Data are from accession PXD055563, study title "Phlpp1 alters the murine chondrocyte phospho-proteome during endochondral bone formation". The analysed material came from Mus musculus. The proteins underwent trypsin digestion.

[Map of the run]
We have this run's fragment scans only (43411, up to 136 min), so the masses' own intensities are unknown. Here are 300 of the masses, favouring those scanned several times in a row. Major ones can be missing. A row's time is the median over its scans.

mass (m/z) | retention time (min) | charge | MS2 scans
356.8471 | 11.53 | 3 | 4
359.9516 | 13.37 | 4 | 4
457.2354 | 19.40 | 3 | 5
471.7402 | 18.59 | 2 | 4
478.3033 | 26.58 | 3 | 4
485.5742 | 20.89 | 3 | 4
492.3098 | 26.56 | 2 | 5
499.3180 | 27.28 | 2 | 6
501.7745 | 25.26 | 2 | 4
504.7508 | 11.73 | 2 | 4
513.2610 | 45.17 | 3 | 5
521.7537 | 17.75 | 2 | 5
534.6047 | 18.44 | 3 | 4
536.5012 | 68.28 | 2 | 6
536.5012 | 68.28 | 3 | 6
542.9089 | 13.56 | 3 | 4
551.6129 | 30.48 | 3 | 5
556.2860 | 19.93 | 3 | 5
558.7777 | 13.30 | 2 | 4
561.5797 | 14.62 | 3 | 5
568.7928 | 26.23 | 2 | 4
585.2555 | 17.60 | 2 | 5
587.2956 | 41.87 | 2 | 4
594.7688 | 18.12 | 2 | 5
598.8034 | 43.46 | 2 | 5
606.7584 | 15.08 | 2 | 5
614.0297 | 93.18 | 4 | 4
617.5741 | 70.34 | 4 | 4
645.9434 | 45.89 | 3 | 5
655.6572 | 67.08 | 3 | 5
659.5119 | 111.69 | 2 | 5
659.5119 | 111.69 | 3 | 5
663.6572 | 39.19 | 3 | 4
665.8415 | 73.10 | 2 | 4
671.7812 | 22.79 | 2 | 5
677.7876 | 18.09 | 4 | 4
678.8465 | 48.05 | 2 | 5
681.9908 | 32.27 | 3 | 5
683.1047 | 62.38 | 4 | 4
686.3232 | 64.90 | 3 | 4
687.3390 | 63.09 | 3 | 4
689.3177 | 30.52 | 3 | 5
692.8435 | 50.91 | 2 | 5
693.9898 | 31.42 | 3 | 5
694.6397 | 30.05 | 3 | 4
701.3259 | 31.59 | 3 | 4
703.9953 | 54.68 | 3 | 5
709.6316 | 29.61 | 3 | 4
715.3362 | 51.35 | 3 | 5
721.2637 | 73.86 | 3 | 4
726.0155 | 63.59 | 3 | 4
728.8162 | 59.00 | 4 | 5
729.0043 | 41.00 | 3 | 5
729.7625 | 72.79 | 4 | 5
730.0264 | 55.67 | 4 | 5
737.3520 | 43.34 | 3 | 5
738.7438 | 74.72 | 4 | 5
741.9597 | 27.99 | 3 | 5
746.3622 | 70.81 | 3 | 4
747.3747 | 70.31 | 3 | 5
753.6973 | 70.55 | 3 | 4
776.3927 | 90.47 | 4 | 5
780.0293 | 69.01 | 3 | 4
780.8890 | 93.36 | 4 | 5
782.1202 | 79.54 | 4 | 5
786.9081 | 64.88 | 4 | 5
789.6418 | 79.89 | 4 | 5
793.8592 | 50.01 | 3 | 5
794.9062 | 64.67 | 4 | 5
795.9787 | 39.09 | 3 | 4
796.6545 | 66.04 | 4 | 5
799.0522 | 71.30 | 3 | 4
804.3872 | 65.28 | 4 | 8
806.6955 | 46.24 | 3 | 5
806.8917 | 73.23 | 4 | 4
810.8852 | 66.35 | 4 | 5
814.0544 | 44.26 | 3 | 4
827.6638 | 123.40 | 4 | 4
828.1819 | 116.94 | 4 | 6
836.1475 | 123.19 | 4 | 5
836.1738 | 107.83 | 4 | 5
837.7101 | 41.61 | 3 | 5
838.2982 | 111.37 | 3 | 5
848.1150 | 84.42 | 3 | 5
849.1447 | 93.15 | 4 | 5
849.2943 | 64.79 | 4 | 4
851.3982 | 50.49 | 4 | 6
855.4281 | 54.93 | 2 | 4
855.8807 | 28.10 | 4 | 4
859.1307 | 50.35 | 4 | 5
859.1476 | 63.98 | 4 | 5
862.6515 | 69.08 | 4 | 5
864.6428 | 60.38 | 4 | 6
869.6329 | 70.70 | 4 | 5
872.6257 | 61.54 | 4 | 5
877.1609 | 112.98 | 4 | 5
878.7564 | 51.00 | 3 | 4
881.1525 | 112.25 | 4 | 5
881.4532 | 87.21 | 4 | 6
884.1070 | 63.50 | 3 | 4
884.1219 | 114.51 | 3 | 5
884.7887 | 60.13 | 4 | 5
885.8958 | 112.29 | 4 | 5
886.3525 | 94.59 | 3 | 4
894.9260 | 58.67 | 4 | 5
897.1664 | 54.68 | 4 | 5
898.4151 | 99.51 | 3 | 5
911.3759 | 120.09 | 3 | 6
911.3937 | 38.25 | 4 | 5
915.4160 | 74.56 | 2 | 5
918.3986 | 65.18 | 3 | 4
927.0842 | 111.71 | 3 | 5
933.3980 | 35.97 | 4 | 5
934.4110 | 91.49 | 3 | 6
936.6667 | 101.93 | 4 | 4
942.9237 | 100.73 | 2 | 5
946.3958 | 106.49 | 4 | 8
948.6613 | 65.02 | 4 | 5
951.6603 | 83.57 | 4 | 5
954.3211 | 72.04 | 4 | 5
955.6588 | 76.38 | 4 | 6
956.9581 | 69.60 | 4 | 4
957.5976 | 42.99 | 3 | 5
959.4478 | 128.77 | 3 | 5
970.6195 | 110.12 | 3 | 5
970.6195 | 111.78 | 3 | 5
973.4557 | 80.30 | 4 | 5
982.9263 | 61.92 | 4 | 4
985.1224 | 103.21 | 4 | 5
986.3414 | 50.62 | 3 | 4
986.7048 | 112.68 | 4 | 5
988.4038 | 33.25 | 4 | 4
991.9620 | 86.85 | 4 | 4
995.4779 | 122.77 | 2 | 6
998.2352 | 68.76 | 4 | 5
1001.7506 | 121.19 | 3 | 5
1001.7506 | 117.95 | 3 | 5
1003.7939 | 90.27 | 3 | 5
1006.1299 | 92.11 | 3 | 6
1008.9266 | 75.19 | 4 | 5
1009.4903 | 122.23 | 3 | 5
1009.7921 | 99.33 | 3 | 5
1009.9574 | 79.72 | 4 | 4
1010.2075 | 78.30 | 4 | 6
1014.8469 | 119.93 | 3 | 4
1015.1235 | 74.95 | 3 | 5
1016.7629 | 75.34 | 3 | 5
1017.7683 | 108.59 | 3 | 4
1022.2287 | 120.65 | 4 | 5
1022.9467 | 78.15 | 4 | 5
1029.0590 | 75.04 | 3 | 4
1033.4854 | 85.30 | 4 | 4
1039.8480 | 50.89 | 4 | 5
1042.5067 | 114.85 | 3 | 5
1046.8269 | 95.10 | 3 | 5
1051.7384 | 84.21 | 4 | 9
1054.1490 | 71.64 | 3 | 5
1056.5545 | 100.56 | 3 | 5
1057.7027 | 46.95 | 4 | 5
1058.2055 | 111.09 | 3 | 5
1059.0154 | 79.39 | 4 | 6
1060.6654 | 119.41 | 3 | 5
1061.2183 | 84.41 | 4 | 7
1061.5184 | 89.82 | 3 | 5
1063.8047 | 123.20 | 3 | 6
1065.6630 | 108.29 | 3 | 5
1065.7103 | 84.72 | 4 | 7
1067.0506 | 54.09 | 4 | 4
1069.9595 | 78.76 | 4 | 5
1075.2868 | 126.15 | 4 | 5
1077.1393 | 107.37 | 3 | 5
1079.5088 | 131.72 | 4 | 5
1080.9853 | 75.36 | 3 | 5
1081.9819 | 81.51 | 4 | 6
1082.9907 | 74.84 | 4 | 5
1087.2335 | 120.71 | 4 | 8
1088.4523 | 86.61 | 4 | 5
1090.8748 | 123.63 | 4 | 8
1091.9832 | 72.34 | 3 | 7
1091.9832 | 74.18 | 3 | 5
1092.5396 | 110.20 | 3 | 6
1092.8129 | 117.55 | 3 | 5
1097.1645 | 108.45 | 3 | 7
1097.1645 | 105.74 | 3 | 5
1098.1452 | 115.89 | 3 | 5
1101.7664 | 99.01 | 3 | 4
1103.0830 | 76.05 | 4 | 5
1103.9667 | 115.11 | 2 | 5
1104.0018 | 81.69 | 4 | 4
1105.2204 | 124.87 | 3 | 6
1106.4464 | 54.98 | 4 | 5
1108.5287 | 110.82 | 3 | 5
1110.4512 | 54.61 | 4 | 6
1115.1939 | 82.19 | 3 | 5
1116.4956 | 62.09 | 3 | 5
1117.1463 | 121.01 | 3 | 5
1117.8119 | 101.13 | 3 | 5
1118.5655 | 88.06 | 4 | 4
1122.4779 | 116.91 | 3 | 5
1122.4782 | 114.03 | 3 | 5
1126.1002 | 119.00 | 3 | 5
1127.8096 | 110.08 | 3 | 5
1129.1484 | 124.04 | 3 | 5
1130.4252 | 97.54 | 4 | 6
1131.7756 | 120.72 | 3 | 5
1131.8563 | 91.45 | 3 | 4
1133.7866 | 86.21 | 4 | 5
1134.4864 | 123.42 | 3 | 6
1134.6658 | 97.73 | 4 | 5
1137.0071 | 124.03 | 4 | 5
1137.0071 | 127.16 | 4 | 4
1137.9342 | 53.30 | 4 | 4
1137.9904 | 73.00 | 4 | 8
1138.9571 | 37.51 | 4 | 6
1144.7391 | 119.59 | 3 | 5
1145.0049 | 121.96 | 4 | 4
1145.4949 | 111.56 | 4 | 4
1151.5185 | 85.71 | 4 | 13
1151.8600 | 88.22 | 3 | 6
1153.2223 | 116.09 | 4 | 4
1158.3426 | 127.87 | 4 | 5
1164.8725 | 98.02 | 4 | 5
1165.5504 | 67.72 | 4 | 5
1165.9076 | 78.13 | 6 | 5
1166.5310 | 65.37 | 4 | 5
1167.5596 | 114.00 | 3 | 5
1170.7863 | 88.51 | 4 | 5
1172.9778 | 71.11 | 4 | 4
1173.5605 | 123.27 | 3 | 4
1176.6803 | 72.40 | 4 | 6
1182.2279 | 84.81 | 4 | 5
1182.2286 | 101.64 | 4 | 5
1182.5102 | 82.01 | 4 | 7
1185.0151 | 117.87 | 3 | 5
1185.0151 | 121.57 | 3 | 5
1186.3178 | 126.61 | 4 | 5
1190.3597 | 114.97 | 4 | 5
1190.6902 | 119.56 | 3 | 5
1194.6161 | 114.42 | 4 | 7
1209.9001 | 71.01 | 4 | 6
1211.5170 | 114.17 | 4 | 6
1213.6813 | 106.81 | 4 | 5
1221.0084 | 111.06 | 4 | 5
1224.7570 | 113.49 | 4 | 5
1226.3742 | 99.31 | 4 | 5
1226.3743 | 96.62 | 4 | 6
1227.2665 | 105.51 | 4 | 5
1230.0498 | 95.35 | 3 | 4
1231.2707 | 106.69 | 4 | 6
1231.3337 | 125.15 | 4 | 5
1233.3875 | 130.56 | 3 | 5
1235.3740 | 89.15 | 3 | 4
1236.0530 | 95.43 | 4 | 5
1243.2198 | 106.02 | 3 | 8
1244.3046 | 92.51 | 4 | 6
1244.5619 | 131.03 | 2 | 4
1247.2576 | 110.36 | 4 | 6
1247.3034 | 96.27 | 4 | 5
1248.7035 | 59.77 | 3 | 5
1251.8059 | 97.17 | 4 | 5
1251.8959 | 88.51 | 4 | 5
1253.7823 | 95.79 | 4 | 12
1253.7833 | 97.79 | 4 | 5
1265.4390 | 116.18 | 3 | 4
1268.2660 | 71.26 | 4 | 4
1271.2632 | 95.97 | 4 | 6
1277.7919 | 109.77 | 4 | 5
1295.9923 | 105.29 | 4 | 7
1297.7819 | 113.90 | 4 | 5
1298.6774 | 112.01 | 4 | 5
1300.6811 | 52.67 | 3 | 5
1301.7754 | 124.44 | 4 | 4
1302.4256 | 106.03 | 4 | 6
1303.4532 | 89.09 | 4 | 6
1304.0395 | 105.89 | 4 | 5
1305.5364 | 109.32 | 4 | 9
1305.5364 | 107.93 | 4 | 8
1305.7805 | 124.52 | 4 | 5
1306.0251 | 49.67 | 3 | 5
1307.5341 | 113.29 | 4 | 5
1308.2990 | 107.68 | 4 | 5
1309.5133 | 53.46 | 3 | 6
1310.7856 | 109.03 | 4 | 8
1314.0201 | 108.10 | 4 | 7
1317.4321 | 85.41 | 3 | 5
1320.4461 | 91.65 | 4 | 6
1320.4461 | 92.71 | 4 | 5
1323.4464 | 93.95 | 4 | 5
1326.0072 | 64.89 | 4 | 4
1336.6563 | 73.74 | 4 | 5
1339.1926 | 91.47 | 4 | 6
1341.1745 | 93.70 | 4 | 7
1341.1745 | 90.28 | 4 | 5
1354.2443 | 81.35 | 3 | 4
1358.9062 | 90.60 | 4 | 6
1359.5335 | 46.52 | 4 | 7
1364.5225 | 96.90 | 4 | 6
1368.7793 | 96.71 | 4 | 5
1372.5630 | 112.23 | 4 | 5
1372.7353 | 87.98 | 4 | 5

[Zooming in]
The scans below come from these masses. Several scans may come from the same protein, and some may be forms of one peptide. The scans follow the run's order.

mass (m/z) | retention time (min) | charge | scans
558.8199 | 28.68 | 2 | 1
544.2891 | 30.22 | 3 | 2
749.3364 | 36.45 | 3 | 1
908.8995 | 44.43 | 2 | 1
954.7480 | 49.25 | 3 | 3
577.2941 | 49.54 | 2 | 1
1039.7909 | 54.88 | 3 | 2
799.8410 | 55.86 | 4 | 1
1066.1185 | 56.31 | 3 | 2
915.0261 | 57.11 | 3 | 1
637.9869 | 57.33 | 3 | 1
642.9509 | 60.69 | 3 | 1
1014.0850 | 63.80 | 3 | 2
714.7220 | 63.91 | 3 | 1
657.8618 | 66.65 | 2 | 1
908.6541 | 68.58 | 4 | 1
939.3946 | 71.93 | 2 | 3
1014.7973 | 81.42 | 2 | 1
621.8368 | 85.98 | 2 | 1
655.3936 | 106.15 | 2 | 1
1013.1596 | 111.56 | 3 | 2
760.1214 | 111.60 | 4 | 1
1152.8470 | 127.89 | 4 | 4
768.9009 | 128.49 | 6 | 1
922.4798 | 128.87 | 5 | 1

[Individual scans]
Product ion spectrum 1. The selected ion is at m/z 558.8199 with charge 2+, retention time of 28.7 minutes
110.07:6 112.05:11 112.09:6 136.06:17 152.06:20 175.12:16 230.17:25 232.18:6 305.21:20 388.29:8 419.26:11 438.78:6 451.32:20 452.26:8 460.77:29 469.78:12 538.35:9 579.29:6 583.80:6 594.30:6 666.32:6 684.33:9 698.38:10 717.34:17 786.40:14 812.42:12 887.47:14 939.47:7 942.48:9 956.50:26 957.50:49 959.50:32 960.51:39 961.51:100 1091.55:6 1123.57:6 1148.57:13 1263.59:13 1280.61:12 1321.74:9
Assignment: no peptide assigned

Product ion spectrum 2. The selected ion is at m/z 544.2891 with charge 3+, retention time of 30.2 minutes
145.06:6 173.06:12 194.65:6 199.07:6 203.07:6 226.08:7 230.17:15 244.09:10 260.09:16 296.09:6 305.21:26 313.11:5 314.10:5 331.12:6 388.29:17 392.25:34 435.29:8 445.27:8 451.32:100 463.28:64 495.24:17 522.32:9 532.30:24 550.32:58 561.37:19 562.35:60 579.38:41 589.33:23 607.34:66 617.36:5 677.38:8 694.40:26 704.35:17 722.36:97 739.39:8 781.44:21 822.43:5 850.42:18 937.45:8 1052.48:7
Assignment: (tmtpro)-SASGDQSDQK(tmtpro) (0.99)
Annotated peaks: 145.06 SG internal | 173.06 GD internal | 203.07 SD internal | 244.09 DQ internal | 260.09 SGD internal | 305.21 cleaved tag | 313.11 DQS-H2O internal | 331.12 DQS internal | 392.25 b1 | 435.29 a2 | 445.27 b2-H2O | 451.32 y1 | 463.28 b2 | 522.32 a3 | 532.30 b3-H2O | 550.32 b3 | 561.37 y2-H2O | 562.35 y2-NH3 | 579.38 y2 | 589.33 b4-H2O | 607.34 b4 | 677.38 y3-NH3 | 694.40 y3 | 704.35 b5-H2O | 722.36 b5 | 781.44 y4 | 822.43 a6 | 850.42 b6 | 937.45 b7 | 1052.48 b8

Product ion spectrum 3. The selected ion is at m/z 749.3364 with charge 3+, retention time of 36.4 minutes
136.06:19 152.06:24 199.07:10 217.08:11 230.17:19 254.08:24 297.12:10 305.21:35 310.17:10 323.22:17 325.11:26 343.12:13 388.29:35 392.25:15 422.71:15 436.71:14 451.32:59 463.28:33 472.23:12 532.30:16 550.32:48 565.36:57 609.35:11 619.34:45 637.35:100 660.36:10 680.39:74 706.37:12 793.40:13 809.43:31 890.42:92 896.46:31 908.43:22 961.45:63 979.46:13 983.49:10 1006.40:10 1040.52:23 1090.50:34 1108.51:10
Assignment: (tmtpro)-SASSS(ph)SDAEGSSEDNK(tmtpro) (0.45) / (tmtpro)-SASSSS(ph)DAEGSSEDNK(tmtpro) (0.40) / (tmtpro)-SASS(ph)SSDAEGSSEDNK(tmtpro) (0.05)
Annotated peaks, taking the likeliest candidate: 199.07 SE-H2O internal | 217.08 SE internal | 305.21 cleaved tag | 392.25 b1 | 451.32 y1 | 463.28 b2 | 532.30 b3-H2O | 550.32 b3 | 565.36 y2 | 609.35 a4 | 619.34 b4-H2O | 637.35 b4 | 680.39 y3 | 706.37 b5-H3PO4 | 793.40 b6-H3PO4 | 809.43 y4 | 896.46 y5 | 908.43 b7-H3PO4 | 979.46 b8-H3PO4 | 983.49 y6 | 1006.40 b7 | 1040.52 y7 | 1108.51 b9-H3PO4

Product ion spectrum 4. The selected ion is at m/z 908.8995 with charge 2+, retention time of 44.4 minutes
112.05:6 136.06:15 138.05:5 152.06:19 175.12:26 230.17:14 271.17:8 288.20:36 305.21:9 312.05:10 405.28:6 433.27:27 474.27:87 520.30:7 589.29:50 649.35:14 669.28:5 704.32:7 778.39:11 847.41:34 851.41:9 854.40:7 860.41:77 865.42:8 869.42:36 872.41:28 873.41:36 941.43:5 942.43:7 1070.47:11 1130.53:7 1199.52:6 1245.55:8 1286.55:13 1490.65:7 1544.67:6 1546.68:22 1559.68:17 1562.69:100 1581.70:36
Assignment: (tmtpro)-QSEES(ph)PADDGELR (0.99)
Annotated peaks: 175.12 y1 | 271.17 y2-NH3 | 288.20 y2 | 305.21 cleaved tag | 405.28 a1 | 433.27 b1 | 474.27 y4 | 520.30 b2 | 589.29 y5 | 649.35 b3 | 704.32 y6 | 778.39 b4 | 847.41 b5-H3PO4 | 854.40 y8-H2O | 872.41 y8 | 941.43 y9-H3PO4 | 1070.47 y10-H3PO4 | 1130.53 b8-H3PO4 | 1199.52 y11-H3PO4 | 1245.55 b9-H3PO4 | 1286.55 y12-H3PO4

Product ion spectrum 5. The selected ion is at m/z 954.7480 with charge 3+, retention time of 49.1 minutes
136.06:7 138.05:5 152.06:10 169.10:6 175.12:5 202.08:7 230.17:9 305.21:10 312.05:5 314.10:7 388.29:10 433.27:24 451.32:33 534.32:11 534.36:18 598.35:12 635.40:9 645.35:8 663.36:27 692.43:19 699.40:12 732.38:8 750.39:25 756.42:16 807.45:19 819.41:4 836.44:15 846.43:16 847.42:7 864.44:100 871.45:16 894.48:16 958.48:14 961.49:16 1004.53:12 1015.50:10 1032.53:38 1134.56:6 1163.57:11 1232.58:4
Assignment: (tmtpro)-QTESNPAMSNS(ph)DEESN(deam)GTM(ox)K(tmtpro) (0.90)
Annotated peaks: 169.10 PA internal | 202.08 SN internal | 305.21 cleaved tag | 433.27 b1 | 451.32 y1 | 534.32 b2 | 534.36 y2-CH4SO | 598.35 y2 | 635.40 y3-CH4SO | 645.35 b3-H2O | 663.36 b3 | 692.43 y4-CH4SO | 699.40 y3 | 732.38 b4-H2O | 750.39 b4 | 756.42 y4 | 807.45 y5-CH4SO | 836.44 a5 | 846.43 b5-H2O | 847.42 b5-NH3 | 864.44 b5 | 871.45 y5 | 894.48 y6-CH4SO | 958.48 y6 | 961.49 b6 | 1004.53 a7 | 1015.50 b7-NH3 | 1032.53 b7 | 1163.57 b8 | 1232.58 b9-H2O

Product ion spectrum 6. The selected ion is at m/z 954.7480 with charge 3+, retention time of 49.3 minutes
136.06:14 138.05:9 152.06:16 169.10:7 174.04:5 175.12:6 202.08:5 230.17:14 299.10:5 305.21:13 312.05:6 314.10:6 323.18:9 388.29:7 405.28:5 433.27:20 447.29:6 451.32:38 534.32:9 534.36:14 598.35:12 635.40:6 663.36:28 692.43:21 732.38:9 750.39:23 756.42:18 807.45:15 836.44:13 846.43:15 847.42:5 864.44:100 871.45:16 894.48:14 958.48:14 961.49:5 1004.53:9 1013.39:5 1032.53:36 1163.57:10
The same precursor as scan 5 and at about the same time. The peaks in common include scan 5's b6, b7, b8, y1, y2, y4, y5 and y6.
Assignment: (tmtpro)-QTESNPAMSNS(ph)DEESN(deam)GTM(ox)K(tmtpro) (0.90)
Annotated peaks: 169.10 PA internal | 202.08 SN internal | 305.21 cleaved tag | 405.28 a1 | 433.27 b1 | 451.32 y1 | 534.32 b2 | 534.36 y2-CH4SO | 598.35 y2 | 635.40 y3-CH4SO | 663.36 b3 | 692.43 y4-CH4SO | 732.38 b4-H2O | 750.39 b4 | 756.42 y4 | 807.45 y5-CH4SO | 836.44 a5 | 846.43 b5-H2O | 847.42 b5-NH3 | 864.44 b5 | 871.45 y5 | 894.48 y6-CH4SO | 958.48 y6 | 961.49 b6 | 1004.53 a7 | 1032.53 b7 | 1163.57 b8

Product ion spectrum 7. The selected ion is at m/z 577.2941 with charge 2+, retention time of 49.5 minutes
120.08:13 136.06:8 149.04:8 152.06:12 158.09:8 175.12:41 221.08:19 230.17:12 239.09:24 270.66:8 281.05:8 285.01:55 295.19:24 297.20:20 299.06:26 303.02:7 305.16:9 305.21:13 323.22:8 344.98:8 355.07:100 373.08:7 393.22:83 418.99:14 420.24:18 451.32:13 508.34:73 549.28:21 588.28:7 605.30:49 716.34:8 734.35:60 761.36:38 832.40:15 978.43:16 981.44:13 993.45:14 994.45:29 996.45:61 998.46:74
Assignment: (tmtpro)-DEPDAFR (0.99)
Annotated peaks: 120.08 immonium F | 158.09 y1-NH3 | 175.12 y1 | 305.16 y2-NH3 | 305.21 cleaved tag | 393.22 y3 | 420.24 b1 | 549.28 b2 | 588.28 y5-NH3 | 605.30 y5 | 716.34 y6-H2O | 734.35 y6 | 761.36 b4 | 832.40 b5

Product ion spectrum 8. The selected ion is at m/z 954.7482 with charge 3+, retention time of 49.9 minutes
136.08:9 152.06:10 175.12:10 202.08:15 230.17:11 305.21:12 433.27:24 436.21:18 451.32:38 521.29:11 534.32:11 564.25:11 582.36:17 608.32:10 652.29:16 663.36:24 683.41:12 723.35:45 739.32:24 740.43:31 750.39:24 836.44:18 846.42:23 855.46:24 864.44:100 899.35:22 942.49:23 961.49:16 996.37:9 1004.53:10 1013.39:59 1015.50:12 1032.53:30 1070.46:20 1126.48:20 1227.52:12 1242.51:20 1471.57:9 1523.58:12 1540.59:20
The same precursor as scan 5. A modification may sit on another residue here, which would move the fragments between the two sites. Shared peaks include that scan's b1, b2, b3, b4, b5, b6, b7 and y1.
Assignment: (tmtpro)-QTESNPAM(ox)S(ph)NSDEESN(deam)GTMK(tmtpro) (0.90)
Annotated peaks: 202.08 SN internal | 305.21 cleaved tag | 433.27 b1 | 451.32 y1 | 534.32 b2 | 582.36 y2 | 663.36 b3 | 683.41 y3 | 740.43 y4 | 750.39 b4 | 836.44 a5 | 846.42 b5-H2O | 855.46 y5 | 864.44 b5 | 942.49 y6 | 961.49 b6 | 1004.53 a7 | 1015.50 b7-NH3 | 1032.53 b7

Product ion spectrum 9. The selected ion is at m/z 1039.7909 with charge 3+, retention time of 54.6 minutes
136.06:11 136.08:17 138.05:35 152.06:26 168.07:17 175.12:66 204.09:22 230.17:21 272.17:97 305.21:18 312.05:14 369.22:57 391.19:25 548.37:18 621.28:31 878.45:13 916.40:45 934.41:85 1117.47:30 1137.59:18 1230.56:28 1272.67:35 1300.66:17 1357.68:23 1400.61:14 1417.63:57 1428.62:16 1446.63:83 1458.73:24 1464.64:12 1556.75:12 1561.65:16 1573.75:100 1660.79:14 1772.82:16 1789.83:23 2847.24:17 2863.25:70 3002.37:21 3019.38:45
Assignment: (tmtpro)-RGPNYTSGYGTN(deam)S(ph)ELSNPSETESER (0.85)
Annotated peaks: 136.08 immonium Y | 175.12 y1 | 305.21 cleaved tag | 391.19 y3 | 621.28 y5 | 916.40 y8-H2O | 934.41 y8 | 1117.47 y10-H2O | 1137.59 b8 | 1230.56 y11-H2O | 1272.67 a9 | 1300.66 b9 | 1357.68 b10 | 1446.63 y13-H3PO4 | 1458.73 b11 | 1561.65 y14-H3PO4 | 1573.75 b12

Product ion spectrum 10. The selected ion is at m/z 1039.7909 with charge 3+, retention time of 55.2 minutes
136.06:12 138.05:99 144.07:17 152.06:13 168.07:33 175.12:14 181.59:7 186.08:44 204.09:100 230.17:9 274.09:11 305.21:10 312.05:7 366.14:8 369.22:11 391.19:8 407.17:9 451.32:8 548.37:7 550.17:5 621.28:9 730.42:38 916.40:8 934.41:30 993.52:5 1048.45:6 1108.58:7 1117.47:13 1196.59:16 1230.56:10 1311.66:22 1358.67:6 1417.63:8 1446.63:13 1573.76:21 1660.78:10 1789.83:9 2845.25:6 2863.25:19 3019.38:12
Assignment: (tmtpro)-RGPN(deam)Y(ph)TSGYGTNSELSNPSETESER (0.45) / (tmtpro)-RGPNYTSGYGTNSELS(ph)NPSETESER picked at isotope +1 (0.40)
Annotated peaks, taking the likeliest candidate: 175.12 y1 | 305.21 cleaved tag | 391.19 y3 | 621.28 y5 | 730.42 b4 | 916.40 y8-H2O | 934.41 y8 | 1048.45 y9 | 1117.47 y10-H2O | 1230.56 y11-H2O | 1446.63 y13-H2O

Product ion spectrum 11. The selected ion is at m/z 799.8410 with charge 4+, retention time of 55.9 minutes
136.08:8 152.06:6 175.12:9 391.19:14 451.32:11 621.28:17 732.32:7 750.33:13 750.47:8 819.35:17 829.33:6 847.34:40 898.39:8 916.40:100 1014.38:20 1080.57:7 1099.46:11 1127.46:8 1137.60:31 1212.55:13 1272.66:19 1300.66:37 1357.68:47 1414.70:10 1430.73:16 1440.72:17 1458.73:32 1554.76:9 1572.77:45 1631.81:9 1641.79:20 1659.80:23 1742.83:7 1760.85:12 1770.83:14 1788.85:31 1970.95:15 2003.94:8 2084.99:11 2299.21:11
Relative to scan 9, the neutral mass is about 78.98 Da heavier. Recurring here: that scan's b8, b9, b10, b11, y1, y3 and y5.
Assignment: (tmtpro)-RGPNYTSGYGTNSELS(ph)NPS(ph)ETESER (0.95)
Annotated peaks: 136.08 immonium Y | 175.12 y1 | 391.19 y3 | 621.28 y5 | 732.32 y6-H2O | 750.33 y6 | 819.35 y7-H3PO4 | 916.40 y8-H3PO4 | 1014.38 y8 | 1080.57 b7 | 1137.60 b8 | 1272.66 a9 | 1300.66 b9 | 1357.68 b10 | 1430.73 a11 | 1440.72 b11-H2O | 1458.73 b11 | 1554.76 b12-H2O | 1572.77 b12 | 1631.81 a13 | 1641.79 b13-H2O | 1659.80 b13 | 1760.85 a14 | 1770.83 b14-H2O | 1788.85 b14 | 1970.95 b16-H3PO4 | 2084.99 b17-H3PO4

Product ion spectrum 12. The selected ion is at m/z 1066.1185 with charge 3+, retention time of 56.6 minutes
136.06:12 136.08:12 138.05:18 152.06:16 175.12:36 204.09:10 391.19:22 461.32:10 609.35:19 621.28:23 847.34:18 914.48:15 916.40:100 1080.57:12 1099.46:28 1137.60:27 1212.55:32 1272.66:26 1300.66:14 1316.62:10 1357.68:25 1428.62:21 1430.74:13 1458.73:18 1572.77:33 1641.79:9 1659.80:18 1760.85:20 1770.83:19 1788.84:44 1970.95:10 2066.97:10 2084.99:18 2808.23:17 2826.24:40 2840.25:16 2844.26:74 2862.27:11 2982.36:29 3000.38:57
The same neutral mass as scan 11, at another charge. Shared peaks include scan 11's b10, b11, b12, b13, b14, y1, y3 and y5.
Assignment: (tmtpro)-RGPNYTSGYGTNSELS(ph)NPS(ph)ETESER (0.95)
Annotated peaks: 136.08 immonium Y | 175.12 y1 | 391.19 y3 | 461.32 b1 | 621.28 y5 | 916.40 y8-H3PO4 | 1080.57 b7 | 1137.60 b8 | 1272.66 a9 | 1300.66 b9 | 1357.68 b10 | 1430.74 a11 | 1458.73 b11 | 1572.77 b12 | 1641.79 b13-H2O | 1659.80 b13 | 1760.85 a14 | 1770.83 b14-H2O | 1788.84 b14 | 1970.95 b16-H3PO4 | 2084.99 b17-H3PO4

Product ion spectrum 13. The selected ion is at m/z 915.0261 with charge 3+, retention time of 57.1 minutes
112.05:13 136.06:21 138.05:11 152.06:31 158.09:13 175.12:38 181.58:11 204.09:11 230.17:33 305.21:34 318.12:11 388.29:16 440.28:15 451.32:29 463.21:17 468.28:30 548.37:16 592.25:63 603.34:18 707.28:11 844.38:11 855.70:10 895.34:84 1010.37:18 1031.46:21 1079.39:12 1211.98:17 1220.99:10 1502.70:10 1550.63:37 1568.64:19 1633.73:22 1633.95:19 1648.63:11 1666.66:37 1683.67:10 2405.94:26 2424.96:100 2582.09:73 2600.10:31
Assignment: (tmtpro)-YYM(ox)S(ph)DDISRDSDGMDEQC(cam)R (0.65) / (tmtpro)-YY(ph)M(ox)SDDISRDSDGMDEQC(cam)R (0.20) / (tmtpro)-YYM(ox)SDDISRDS(ph)DGMDEQC(cam)R (0.10)
Annotated peaks, taking the likeliest candidate: 158.09 y1-NH3 | 175.12 y1 | 305.21 cleaved tag | 318.12 y2-NH3 | 440.28 a1 | 463.21 y3 | 468.28 b1 | 592.25 y4 | 603.34 a2 | 707.28 y5 | 895.34 y7 | 1010.37 y8 | 1079.39 y9-H2O | 1550.63 y13-H2O | 1568.64 y13 | 1683.67 y14

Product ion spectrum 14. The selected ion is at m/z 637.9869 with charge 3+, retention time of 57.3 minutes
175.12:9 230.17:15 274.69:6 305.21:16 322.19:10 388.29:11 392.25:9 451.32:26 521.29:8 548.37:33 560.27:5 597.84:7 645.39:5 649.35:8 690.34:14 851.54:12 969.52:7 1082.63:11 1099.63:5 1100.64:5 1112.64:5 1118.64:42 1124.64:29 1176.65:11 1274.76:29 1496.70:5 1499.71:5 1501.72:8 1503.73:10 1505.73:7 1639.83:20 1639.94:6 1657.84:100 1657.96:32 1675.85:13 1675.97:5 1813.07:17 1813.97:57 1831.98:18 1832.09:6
Assignment: (tmtpro)-GGSS(ph)DGTDRFPK(tmtpro) (0.45) / (tmtpro)-GGS(ph)SDGTDRFPK(tmtpro) (0.45)
Annotated peaks, taking the likeliest candidate: 274.69 y2++ | 305.21 cleaved tag | 451.32 y1 | 548.37 y2 | 560.27 b9-H3PO4++ | 690.34 b5-H3PO4 | 851.54 y4 | 1124.64 y7

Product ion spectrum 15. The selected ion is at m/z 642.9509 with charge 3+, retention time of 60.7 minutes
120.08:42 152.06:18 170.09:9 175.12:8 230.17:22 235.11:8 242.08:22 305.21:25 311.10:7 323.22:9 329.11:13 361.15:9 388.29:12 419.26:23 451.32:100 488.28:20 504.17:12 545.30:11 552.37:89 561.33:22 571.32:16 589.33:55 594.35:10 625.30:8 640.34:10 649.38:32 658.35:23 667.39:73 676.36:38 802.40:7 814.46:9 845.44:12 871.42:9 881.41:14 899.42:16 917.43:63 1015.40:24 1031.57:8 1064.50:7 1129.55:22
Assignment: (tmtpro)-NS(ph)TSGS(ph)DFDTK(tmtpro) (0.75) / (tmtpro)-NST(ph)SGS(ph)DFDTK(tmtpro) (0.10) / (tmtpro)-NSTS(ph)GS(ph)DFDTK(tmtpro) (0.05)
Annotated peaks, taking the likeliest candidate: 120.08 immonium F | 305.21 cleaved tag | 419.26 b1 | 451.32 y1 | 488.28 b2-H3PO4 | 552.37 y2 | 589.33 b3-H3PO4 | 649.38 y3-H2O | 667.39 y3 | 676.36 b4-H3PO4 | 814.46 y4 | 1015.40 b7-H3PO4

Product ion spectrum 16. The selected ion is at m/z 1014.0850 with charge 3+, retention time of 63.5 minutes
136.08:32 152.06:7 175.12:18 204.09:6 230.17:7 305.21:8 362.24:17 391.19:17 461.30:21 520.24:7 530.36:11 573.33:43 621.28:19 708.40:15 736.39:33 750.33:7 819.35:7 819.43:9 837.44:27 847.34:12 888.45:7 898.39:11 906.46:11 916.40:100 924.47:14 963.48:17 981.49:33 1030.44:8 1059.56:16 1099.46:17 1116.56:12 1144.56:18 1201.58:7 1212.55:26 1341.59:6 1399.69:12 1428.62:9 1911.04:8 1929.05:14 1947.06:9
Compared with scan 12, the neutral mass is about 156.10 Da lighter. Shared peaks include that scan's y1, y3 and y5. Moved by the same mass: scan 12's b7 to 924.47 (b6 here), b8 to 981.49 (b7 here), b9 to 1144.56 (b8 here), b10 to 1201.58 (b9 here).
Assignment: (tmtpro)-GPNYTSGYGTNSELS(ph)NPS(ph)ETESER (0.50) / (tmtpro)-GPNYTSGYGTNS(ph)ELSNPS(ph)ETESER (0.35) / (tmtpro)-GPNYTSGYGT(ph)NSELSNPS(ph)ETESER (0.10)
Annotated peaks, taking the likeliest candidate: 136.08 immonium Y | 175.12 y1 | 305.21 cleaved tag | 362.24 b1 | 391.19 y3 | 520.24 y4 | 573.33 b3 | 621.28 y5 | 708.40 a4 | 736.39 b4 | 750.33 y6 | 819.35 y7-H3PO4 | 819.43 b5-H2O | 837.44 b5 | 906.46 b6-H2O | 916.40 y8-H3PO4 | 924.47 b6 | 963.48 b7-H2O | 981.49 b7 | 1030.44 y9-H3PO4 | 1116.56 a8 | 1144.56 b8 | 1201.58 b9

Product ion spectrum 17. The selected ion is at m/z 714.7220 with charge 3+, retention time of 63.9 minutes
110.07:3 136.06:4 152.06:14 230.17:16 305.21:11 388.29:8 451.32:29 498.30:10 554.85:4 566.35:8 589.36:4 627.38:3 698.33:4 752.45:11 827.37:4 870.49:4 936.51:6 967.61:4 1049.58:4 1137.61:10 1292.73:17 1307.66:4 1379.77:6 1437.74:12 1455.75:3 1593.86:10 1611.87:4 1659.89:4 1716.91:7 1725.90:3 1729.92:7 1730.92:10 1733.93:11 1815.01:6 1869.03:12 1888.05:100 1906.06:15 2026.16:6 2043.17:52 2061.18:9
Assignment: (tmtpro)-K(tmtpro)EELS(ph)DSVDK(tmtpro) (0.99)
Annotated peaks: 305.21 cleaved tag | 451.32 y1 | 498.30 b3++ | 554.85 b4++ | 566.35 y2 | 589.36 b5-H3PO4++ | 752.45 y4 | 967.61 a3 | 1049.58 y7-H3PO4 | 1292.73 b6-H3PO4 | 1307.66 y9-H3PO4 | 1379.77 b7-H3PO4 | 1593.86 b9-H3PO4

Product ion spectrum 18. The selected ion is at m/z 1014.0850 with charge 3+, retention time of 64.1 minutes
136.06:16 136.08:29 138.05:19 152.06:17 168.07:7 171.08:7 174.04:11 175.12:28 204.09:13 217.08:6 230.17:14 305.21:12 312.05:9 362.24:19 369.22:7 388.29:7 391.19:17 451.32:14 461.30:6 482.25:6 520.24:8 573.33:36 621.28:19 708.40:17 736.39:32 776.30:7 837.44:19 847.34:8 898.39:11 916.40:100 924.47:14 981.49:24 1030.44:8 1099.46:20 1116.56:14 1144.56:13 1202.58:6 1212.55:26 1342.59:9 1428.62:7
Assignment: (tmtpro)-GPNYTSGYGTNSELS(ph)NPS(ph)ETESER (0.50) / (tmtpro)-GPNYTSGYGTNS(ph)ELSNPS(ph)ETESER (0.30) / (tmtpro)-GPNYTSGYGT(ph)NSELSNPS(ph)ETESER (0.15)
Annotated peaks, taking the likeliest candidate: 136.08 immonium Y | 175.12 y1 | 217.08 SE internal | 305.21 cleaved tag | 362.24 b1 | 391.19 y3 | 520.24 y4 | 573.33 b3 | 621.28 y5 | 708.40 a4 | 736.39 b4 | 837.44 b5 | 916.40 y8-H3PO4 | 924.47 b6 | 981.49 b7 | 1030.44 y9-H3PO4 | 1116.56 a8 | 1144.56 b8

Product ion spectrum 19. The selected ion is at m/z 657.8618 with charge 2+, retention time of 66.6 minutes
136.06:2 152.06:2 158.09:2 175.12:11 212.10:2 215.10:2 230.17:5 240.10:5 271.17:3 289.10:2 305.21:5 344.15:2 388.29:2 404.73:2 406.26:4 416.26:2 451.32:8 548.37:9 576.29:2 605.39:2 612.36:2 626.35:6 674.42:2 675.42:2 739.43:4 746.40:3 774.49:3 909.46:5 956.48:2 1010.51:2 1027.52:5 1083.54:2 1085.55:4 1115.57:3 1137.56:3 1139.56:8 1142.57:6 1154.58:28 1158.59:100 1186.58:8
Assignment: (tmtpro)-TYGIC(cam)GAIR (0.99)
Annotated peaks: 158.09 y1-NH3 | 175.12 y1 | 271.17 y2-NH3 | 305.21 cleaved tag | 406.26 b1 | 416.26 y4 | 576.29 y5 | 626.35 b3 | 739.43 b4 | 746.40 y7 | 909.46 y8 | 956.48 b6 | 1027.52 b7

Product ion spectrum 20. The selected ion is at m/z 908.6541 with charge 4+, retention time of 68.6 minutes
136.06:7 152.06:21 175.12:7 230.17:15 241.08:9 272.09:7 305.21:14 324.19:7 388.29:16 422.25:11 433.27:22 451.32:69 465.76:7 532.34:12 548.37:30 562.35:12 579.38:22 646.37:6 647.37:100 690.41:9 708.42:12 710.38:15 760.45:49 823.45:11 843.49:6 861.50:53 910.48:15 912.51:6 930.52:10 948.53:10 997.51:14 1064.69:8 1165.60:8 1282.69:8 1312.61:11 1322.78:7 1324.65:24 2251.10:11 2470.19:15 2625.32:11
Assignment: (tmtpro)-QVDITSSSSDIGDDDQNS(ph)AGEESSDEQK(tmtpro) (0.80) / (tmtpro)-QVDITSS(ph)SSDIGDDDQNSAGEESSDEQK(tmtpro) (0.05) / (tmtpro)-QVDITSSS(ph)SDIGDDDQNSAGEESSDEQK(tmtpro) (0.05)
Annotated peaks, taking the likeliest candidate: 305.21 cleaved tag | 433.27 b1 | 451.32 y1 | 532.34 b2 | 562.35 y2-NH3 | 579.38 y2 | 647.37 b3 | 690.41 y3-H2O | 708.42 y3 | 760.45 b4 | 823.45 y4 | 843.49 b5-H2O | 861.50 b5 | 910.48 y5 | 930.52 b6-H2O | 948.53 b6 | 997.51 y6 | 1312.61 y9 | 1324.65 b10

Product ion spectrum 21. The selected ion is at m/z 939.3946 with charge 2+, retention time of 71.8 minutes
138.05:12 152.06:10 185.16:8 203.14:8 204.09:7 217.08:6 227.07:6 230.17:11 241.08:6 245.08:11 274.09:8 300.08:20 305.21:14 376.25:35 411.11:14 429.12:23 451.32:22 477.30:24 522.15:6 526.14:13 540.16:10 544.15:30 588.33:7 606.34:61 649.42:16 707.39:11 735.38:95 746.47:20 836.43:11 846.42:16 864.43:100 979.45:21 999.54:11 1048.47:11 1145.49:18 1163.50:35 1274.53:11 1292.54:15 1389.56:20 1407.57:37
Assignment: (tmtpro)-ATEEEDS(ph)DEDAVLA (0.99)
Annotated peaks: 203.14 y2 | 217.08 ED-CO internal | 227.07 ED-H2O internal | 245.08 ED internal | 305.21 cleaved tag | 376.25 b1 | 477.30 b2 | 588.33 b3-H2O | 606.34 b3 | 707.39 a4 | 735.38 b4 | 836.43 a5 | 846.42 b5-H2O | 864.43 b5 | 979.45 b6 | 1048.47 b7-H3PO4 | 1163.50 b8-H3PO4 | 1292.54 b9-H3PO4 | 1407.57 b10-H3PO4

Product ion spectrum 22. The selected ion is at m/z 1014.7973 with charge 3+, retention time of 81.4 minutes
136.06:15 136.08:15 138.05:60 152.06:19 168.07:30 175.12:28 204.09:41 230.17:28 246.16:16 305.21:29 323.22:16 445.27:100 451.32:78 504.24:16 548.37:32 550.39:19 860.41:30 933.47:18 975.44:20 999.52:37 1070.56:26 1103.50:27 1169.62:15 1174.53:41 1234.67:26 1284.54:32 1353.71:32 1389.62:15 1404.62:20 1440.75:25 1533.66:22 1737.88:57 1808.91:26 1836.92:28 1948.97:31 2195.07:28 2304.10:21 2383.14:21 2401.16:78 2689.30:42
Assignment: (tmtpro)-GT(ph)PPWS(ph)DGLTTDDSERPQEGK(tmtpro) picked at isotope +1 (0.55) / (tmtpro)-GT(ph)PPWSDGLTT(ph)DDSERPQEGK(tmtpro) picked at isotope +1 (0.15) / (tmtpro)-GT(ph)PPWSDGLT(ph)TDDSERPQEGK(tmtpro) picked at isotope +1 (0.10)
Annotated peaks, taking the likeliest candidate: 305.21 cleaved tag | 445.27 b2-H3PO4 | 451.32 y1 | 1234.67 y8 | 1836.92 y14 | 2304.10 y18-H3PO4 | 2401.16 y19-H3PO4

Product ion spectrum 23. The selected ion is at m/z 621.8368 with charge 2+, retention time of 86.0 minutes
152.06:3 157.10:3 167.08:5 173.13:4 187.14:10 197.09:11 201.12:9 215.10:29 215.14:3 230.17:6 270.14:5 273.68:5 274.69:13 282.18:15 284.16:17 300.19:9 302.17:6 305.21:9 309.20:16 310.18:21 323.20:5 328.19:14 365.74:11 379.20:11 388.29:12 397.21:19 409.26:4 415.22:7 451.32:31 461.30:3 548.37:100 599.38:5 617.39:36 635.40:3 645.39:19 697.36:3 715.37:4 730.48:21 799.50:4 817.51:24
Assignment: (ac)-ATISLS(ph)PK(tmtpro) (0.99)
Annotated peaks: 173.13 IS-CO internal | 187.14 TI-CO internal | 197.09 b2-H2O | 201.12 IS internal | 215.10 b2 | 215.14 TI internal | 284.16 TIS-H2O internal | 300.19 a3 | 302.17 TIS internal | 305.21 cleaved tag | 310.18 b3-H2O | 328.19 b3 | 365.74 y4-H3PO4++ | 397.21 b4-H2O | 409.26 y5-H3PO4++ | 415.22 b4 | 451.32 y1 | 548.37 y2 | 617.39 y3-H3PO4 | 697.36 y3-H2O | 715.37 y3 | 730.48 y4-H3PO4 | 817.51 y5-H3PO4

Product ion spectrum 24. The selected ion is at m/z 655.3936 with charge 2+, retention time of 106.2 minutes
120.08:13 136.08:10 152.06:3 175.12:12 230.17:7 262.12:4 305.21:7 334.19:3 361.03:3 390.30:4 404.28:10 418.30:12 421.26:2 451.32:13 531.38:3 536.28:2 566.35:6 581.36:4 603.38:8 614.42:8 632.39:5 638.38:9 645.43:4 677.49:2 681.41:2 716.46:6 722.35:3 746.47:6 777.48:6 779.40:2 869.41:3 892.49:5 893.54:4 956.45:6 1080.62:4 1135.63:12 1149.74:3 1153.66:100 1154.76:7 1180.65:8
Assignment: (tmtpro)-LLNTFLER (0.99)
Annotated peaks: 120.08 immonium F | 175.12 y1 | 305.21 cleaved tag | 390.30 a1 | 418.30 b1 | 531.38 b2 | 645.43 b3 | 746.47 b4 | 779.40 y6 | 892.49 y7 | 893.54 b5

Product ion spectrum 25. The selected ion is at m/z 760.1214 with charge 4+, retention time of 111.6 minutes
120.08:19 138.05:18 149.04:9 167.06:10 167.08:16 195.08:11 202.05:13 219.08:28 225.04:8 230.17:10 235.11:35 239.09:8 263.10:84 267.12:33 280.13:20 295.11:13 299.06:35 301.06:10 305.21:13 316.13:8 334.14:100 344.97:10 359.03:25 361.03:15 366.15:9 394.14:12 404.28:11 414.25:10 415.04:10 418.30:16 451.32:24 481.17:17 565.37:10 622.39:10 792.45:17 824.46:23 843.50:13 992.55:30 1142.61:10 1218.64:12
Assignment: (tmtpro)-LFGTS(ph)PAAEVTPS(ph)PPEPAPALEAPAR (0.40) / (tmtpro)-LFGTS(ph)PAAEVT(ph)PSPPEPAPALEAPAR (0.25) / (tmtpro)-LFGT(ph)SPAAEVTPS(ph)PPEPAPALEAPAR (0.10) / (tmtpro)-LFGT(ph)SPAAEVT(ph)PSPPEPAPALEAPAR (0.10)
Annotated peaks, taking the likeliest candidate: 120.08 immonium F | 305.21 cleaved tag | 414.25 y4 | 418.30 b1 | 565.37 b2 | 622.39 b3 | 792.45 b5-H3PO4 | 824.46 y8 | 992.55 y10 | 1218.64 y12

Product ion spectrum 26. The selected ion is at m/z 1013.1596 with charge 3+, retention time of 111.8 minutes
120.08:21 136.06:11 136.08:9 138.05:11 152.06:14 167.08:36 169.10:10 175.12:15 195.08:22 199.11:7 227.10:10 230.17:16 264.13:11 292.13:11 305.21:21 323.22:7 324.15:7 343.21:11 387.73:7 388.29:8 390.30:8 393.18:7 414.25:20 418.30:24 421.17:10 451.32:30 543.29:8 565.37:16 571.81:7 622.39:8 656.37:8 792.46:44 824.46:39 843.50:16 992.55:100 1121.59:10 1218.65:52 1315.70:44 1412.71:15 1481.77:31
Assignment: (tmtpro)-LFGTS(ph)PAAEVTPS(ph)PPEPAPALEAPAR (0.75) / (tmtpro)-LFGT(ph)SPAAEVTPS(ph)PPEPAPALEAPAR (0.10) / (tmtpro)-LFGTS(ph)PAAEVT(ph)PSPPEPAPALEAPAR (0.10)
Annotated peaks, taking the likeliest candidate: 120.08 immonium F | 169.10 PA internal | 175.12 y1 | 199.11 TP internal | 227.10 PE internal | 305.21 cleaved tag | 324.15 PPE internal | 343.21 y3 | 390.30 a1 | 414.25 y4 | 418.30 b1 | 543.29 y5 | 565.37 b2 | 622.39 b3 | 656.37 y6 | 792.46 b5-H3PO4 | 824.46 y8 | 992.55 y10 | 1121.59 y11 | 1218.65 y12 | 1315.70 y13 | 1481.77 y15-H3PO4

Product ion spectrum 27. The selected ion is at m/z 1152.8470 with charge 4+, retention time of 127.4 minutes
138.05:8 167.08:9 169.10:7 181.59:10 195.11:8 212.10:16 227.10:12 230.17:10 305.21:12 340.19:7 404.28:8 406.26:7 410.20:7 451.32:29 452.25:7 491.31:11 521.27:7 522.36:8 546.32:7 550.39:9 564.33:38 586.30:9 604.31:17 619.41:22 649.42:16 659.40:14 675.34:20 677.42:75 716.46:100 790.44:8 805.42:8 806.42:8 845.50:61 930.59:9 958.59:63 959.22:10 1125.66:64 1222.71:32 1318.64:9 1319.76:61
Assignment: (tmtpro)-TASLPAIPNPFPELTGAAPGS(ph)PPSVAPS(ph)SLPPPPSQPPAK(tmtpro) (0.20) / (tmtpro)-TASLPAIPNPFPELTGAAPGS(ph)PPS(ph)VAPSSLPPPPSQPPAK(tmtpro) (0.20) / (tmtpro)-TASLPAIPNPFPELTGAAPGS(ph)PPSVAPSS(ph)LPPPPSQPPAK(tmtpro) (0.15) / (tmtpro)-TASLPAIPNPFPELT(ph)GAAPGS(ph)PPSVAPSSLPPPPSQPPAK(tmtpro) (0.10)
Annotated peaks, taking the likeliest candidate: 169.10 PA internal | 195.11 PP internal | 212.10 PN internal | 227.10 PE internal | 305.21 cleaved tag | 340.19 PEL internal | 406.26 b1 | 410.20 PPSQ internal | 451.32 y1 | 452.25 PPSVA internal | 522.36 y2 | 546.32 b3-H2O | 564.33 b3 | 604.31 PPPPSQ internal | 619.41 y3 | 649.42 a4 | 659.40 b4-H2O | 677.42 b4 | 716.46 y4 | 845.50 b6 | 930.59 a7 | 958.59 b7 | 1125.66 y8 | 1222.71 y9 | 1319.76 y10

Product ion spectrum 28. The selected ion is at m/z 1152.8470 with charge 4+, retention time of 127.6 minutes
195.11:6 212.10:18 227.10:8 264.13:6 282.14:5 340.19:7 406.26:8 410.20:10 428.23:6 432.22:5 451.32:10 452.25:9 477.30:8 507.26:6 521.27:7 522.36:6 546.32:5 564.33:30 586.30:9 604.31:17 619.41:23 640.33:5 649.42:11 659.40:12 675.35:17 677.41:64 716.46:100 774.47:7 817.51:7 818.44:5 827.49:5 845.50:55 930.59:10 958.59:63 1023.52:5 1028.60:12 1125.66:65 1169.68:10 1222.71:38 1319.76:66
Assignment: (tmtpro)-TASLPAIPNPFPELTGAAPGS(ph)PPSVAPS(ph)SLPPPPSQPPAK(tmtpro) (0.20) / (tmtpro)-TASLPAIPNPFPELTGAAPGS(ph)PPS(ph)VAPSSLPPPPSQPPAK(tmtpro) (0.20) / (tmtpro)-TASLPAIPNPFPELTGAAPGS(ph)PPSVAPSS(ph)LPPPPSQPPAK(tmtpro) (0.15) / (tmtpro)-TASLPAIPNPFPELT(ph)GAAPGS(ph)PPSVAPSSLPPPPSQPPAK(tmtpro) (0.10)
Annotated peaks, taking the likeliest candidate: 195.11 PP internal | 212.10 PN internal | 227.10 PE internal | 264.13 PPS-H2O internal | 282.14 PPS internal | 340.19 PEL internal | 406.26 b1 | 410.20 PPSQ internal | 451.32 y1 | 452.25 PPSVA internal | 477.30 b2 | 507.26 PPPSQ internal | 522.36 y2 | 546.32 b3-H2O | 564.33 b3 | 604.31 PPPPSQ internal | 619.41 y3 | 649.42 a4 | 659.40 b4-H2O | 677.41 b4 | 716.46 y4 | 774.47 b5 | 817.51 a6 | 827.49 b6-H2O | 845.50 b6 | 930.59 a7 | 958.59 b7 | 1028.60 y7 | 1125.66 y8 | 1169.68 b9 | 1222.71 y9 | 1319.76 y10

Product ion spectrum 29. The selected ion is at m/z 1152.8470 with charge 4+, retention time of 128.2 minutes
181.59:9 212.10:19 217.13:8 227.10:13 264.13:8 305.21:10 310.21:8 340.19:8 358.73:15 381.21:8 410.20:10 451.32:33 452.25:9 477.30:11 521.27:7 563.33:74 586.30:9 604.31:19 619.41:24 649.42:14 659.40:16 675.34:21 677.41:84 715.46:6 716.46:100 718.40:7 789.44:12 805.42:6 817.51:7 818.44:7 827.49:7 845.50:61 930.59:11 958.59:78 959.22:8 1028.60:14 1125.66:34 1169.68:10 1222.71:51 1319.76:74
Assignment: (tmtpro)-TASLPAIPNPFPELTGAAPGS(ph)PPSVAPS(ph)SLPPPPSQPPAK(tmtpro) (0.20) / (tmtpro)-TASLPAIPNPFPELTGAAPGS(ph)PPS(ph)VAPSSLPPPPSQPPAK(tmtpro) (0.20) / (tmtpro)-TASLPAIPNPFPELTGAAPGS(ph)PPSVAPSS(ph)LPPPPSQPPAK(tmtpro) (0.15) / (tmtpro)-TASLPAIPNPFPELT(ph)GAAPGS(ph)PPSVAPSSLPPPPSQPPAK(tmtpro) (0.10)
Annotated peaks, taking the likeliest candidate: 212.10 PN internal | 227.10 PE internal | 305.21 cleaved tag | 310.21 y3++ | 340.19 PEL internal | 358.73 y4++ | 381.21 PPSV internal | 410.20 PPSQ internal | 451.32 y1 | 452.25 PPSVA internal | 477.30 b2 | 563.33 y8++ | 604.31 PPPPSQ internal | 619.41 y3 | 649.42 a4 | 659.40 b4-H2O | 677.41 b4 | 716.46 y4 | 817.51 a6 | 827.49 b6-H2O | 845.50 b6 | 930.59 a7 | 958.59 b7 | 1028.60 y7 | 1125.66 y8 | 1169.68 b9 | 1222.71 y9 | 1319.76 y10

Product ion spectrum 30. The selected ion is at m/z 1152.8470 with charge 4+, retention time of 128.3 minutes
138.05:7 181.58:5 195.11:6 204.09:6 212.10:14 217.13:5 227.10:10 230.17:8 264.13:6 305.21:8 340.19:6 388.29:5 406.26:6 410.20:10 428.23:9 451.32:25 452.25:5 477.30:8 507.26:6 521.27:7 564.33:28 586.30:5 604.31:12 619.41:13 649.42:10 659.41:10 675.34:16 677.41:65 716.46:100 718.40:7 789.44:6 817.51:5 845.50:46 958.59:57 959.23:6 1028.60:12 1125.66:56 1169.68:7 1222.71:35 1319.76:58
Assignment: (tmtpro)-TASLPAIPNPFPELTGAAPGS(ph)PPS(ph)VAPSSLPPPPSQPPAK(tmtpro) (0.20) / (tmtpro)-TASLPAIPNPFPELTGAAPGS(ph)PPSVAPS(ph)SLPPPPSQPPAK(tmtpro) (0.20) / (tmtpro)-TASLPAIPNPFPELTGAAPGS(ph)PPSVAPSS(ph)LPPPPSQPPAK(tmtpro) (0.15) / (tmtpro)-TASLPAIPNPFPELT(ph)GAAPGS(ph)PPSVAPSSLPPPPSQPPAK(tmtpro) (0.10)
Annotated peaks, taking the likeliest candidate: 195.11 PP internal | 212.10 PN internal | 227.10 PE internal | 305.21 cleaved tag | 340.19 PEL internal | 406.26 b1 | 410.20 PPSQ internal | 451.32 y1 | 477.30 b2 | 507.26 PPPSQ internal | 564.33 b3 | 604.31 PPPPSQ internal | 619.41 y3 | 649.42 a4 | 659.41 b4-H2O | 677.41 b4 | 716.46 y4 | 817.51 a6 | 845.50 b6 | 958.59 b7 | 1028.60 y7 | 1125.66 y8 | 1169.68 b9 | 1222.71 y9 | 1319.76 y10

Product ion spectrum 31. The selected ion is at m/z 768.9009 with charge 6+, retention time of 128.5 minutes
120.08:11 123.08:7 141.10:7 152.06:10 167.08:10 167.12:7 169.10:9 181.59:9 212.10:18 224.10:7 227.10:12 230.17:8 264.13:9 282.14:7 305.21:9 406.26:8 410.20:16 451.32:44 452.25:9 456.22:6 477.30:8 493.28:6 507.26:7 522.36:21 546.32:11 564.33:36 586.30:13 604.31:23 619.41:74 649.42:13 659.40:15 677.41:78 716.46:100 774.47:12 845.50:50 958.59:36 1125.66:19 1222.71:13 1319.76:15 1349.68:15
Assignment: (tmtpro)-TASLPAIPNPFPELTGAAPGS(ph)PPSVAPSS(ph)LPPPPSQPPAK(tmtpro) (0.20) / (tmtpro)-TASLPAIPNPFPELTGAAPGS(ph)PPSVAPS(ph)SLPPPPSQPPAK(tmtpro) (0.15) / (tmtpro)-TASLPAIPNPFPELTGAAPGS(ph)PPS(ph)VAPSSLPPPPSQPPAK(tmtpro) (0.15) / (tmtpro)-TASLPAIPNPFPELT(ph)GAAPGS(ph)PPSVAPSSLPPPPSQPPAK(tmtpro) (0.10)
Annotated peaks, taking the likeliest candidate: 120.08 immonium F | 141.10 PA-CO internal | 169.10 PA internal | 212.10 PN internal | 227.10 PE internal | 264.13 PPS-H2O internal | 282.14 PPS internal | 305.21 cleaved tag | 406.26 b1 | 410.20 PPSQ internal | 451.32 y1 | 452.25 PPSVA internal | 456.22 PNPF internal | 477.30 b2 | 493.28 PAIPN internal | 507.26 PPPSQ internal | 522.36 y2 | 546.32 b3-H2O | 564.33 b3 | 604.31 PPPPSQ internal | 619.41 y3 | 649.42 a4 | 659.40 b4-H2O | 677.41 b4 | 716.46 y4 | 774.47 b5 | 845.50 b6 | 958.59 b7 | 1125.66 y8 | 1222.71 y9 | 1319.76 y10

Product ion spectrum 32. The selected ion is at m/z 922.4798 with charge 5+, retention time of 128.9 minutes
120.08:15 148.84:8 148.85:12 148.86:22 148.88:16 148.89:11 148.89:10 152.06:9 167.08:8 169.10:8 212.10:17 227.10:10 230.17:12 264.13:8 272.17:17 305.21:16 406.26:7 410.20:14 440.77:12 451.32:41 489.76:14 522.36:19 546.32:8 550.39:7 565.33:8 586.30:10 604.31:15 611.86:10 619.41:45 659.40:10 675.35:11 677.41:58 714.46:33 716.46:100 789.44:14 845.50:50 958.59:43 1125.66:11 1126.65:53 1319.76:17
Assignment: (tmtpro)-TASLPAIPNPFPELTGAAPGS(ph)PPSVAPSS(ph)LPPPPSQPPAK(tmtpro) (0.20) / (tmtpro)-TASLPAIPNPFPELTGAAPGS(ph)PPSVAPS(ph)SLPPPPSQPPAK(tmtpro) (0.15) / (tmtpro)-TASLPAIPNPFPELTGAAPGS(ph)PPS(ph)VAPSSLPPPPSQPPAK(tmtpro) (0.15) / (tmtpro)-TASLPAIPNPFPELT(ph)GAAPGS(ph)PPSVAPSSLPPPPSQPPAK(tmtpro) (0.10)
Annotated peaks, taking the likeliest candidate: 120.08 immonium F | 169.10 PA internal | 212.10 PN internal | 227.10 PE internal | 305.21 cleaved tag | 406.26 b1 | 410.20 PPSQ internal | 451.32 y1 | 522.36 y2 | 546.32 b3-H2O | 604.31 PPPPSQ internal | 611.86 y9++ | 619.41 y3 | 659.40 b4-H2O | 677.41 b4 | 716.46 y4 | 845.50 b6 | 958.59 b7 | 1125.66 y8 | 1319.76 y10

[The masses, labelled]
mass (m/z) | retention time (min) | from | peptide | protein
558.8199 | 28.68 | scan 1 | unknown | -
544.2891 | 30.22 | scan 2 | (tmtpro)-SASGDQSDQK(tmtpro) | P4ha1
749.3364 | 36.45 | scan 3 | (tmtpro)-SASSS(ph)SDAEGSSEDNK(tmtpro) (site uncertain) | Atrx
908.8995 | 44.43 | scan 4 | (tmtpro)-QSEES(ph)PADDGELR | Atrx
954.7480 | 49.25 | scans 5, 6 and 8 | (tmtpro)-QTESNPAMSNS(ph)DEESN(deam)GTM(ox)K(tmtpro) | Atrx
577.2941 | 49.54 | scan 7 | (tmtpro)-DEPDAFR | P4ha1
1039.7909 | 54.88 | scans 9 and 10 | (tmtpro)-RGPNYTSGYGTN(deam)S(ph)ELSNPSETESER | Fxr1
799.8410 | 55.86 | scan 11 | (tmtpro)-RGPNYTSGYGTNSELS(ph)NPS(ph)ETESER | Fxr1
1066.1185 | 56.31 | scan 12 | (tmtpro)-RGPNYTSGYGTNSELS(ph)NPS(ph)ETESER | Fxr1
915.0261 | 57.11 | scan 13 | (tmtpro)-YYM(ox)S(ph)DDISRDSDGMDEQC(cam)R (site uncertain) | Atrx
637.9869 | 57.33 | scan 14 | (tmtpro)-GGSS(ph)DGTDRFPK(tmtpro) (site uncertain) | Atrx
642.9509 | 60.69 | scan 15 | (tmtpro)-NS(ph)TSGS(ph)DFDTK(tmtpro) (site uncertain) | Atrx
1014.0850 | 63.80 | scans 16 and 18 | (tmtpro)-GPNYTSGYGTNSELS(ph)NPS(ph)ETESER (site uncertain) | Fxr1
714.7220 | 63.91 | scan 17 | (tmtpro)-K(tmtpro)EELS(ph)DSVDK(tmtpro) | Atrx
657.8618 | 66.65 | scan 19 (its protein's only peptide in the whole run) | (tmtpro)-TYGIC(cam)GAIR | Rps21 (rests on one peptide)
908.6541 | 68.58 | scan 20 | (tmtpro)-QVDITSSSSDIGDDDQNS(ph)AGEESSDEQK(tmtpro) (site uncertain) | Atrx
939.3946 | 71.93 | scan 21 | (tmtpro)-ATEEEDS(ph)DEDAVLA | Ranbp3
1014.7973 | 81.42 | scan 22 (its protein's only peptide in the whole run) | (tmtpro)-GT(ph)PPWS(ph)DGLTTDDSERPQEGK(tmtpro) picked at isotope +1 (uncertain) | Rabl6, if the peptide is right (rests on one peptide)
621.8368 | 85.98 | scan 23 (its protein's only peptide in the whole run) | (ac)-ATISLS(ph)PK(tmtpro) | Zfp317 (rests on one peptide)
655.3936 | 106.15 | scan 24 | (tmtpro)-LLNTFLER | Dync1h1
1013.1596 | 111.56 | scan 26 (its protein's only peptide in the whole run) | (tmtpro)-LFGTS(ph)PAAEVTPS(ph)PPEPAPALEAPAR (site uncertain) | Rabl6 (rests on one peptide)
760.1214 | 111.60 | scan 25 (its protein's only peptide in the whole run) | (tmtpro)-LFGTS(ph)PAAEVTPS(ph)PPEPAPALEAPAR (site uncertain) | Rabl6 (rests on one peptide)
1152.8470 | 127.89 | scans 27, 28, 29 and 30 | (tmtpro)-TASLPAIPNPFPELTGAAPGS(ph)PPS(ph)VAPSSLPPPPSQPPAK(tmtpro) (only a guess) | Grb10, if the peptide is right
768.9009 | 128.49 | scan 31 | (tmtpro)-TASLPAIPNPFPELTGAAPGS(ph)PPSVAPSS(ph)LPPPPSQPPAK(tmtpro) (only a guess) | Grb10, if the peptide is right
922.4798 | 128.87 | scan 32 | (tmtpro)-TASLPAIPNPFPELTGAAPGS(ph)PPSVAPSS(ph)LPPPPSQPPAK(tmtpro) (only a guess) | Grb10, if the peptide is right

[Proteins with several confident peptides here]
- Scans 2 and 7: 2 peptides of Prolyl 4-hydroxylase subunit alpha-1 (P4ha1, Q60715). These scans cover residues 261-270 and 436-442 of its 534 residues.
- Scans 3, 4, 5, 6, 8, 13, 14, 15, 17 and 20: 8 peptides of Transcriptional regulator ATRX (Atrx, Q61687). These scans cover residues 202-220, 655-674, 765-775, 938-949, 1037-1046, 1130-1145, 1177-1204 and 1286-1298 of its 2476 residues.
- Scans 9, 10, 11, 12, 16 and 18: 2 peptides of RNA-binding protein FXR1 (Fxr1, Q61584). These scans cover residues 420-444 of its 677 residues.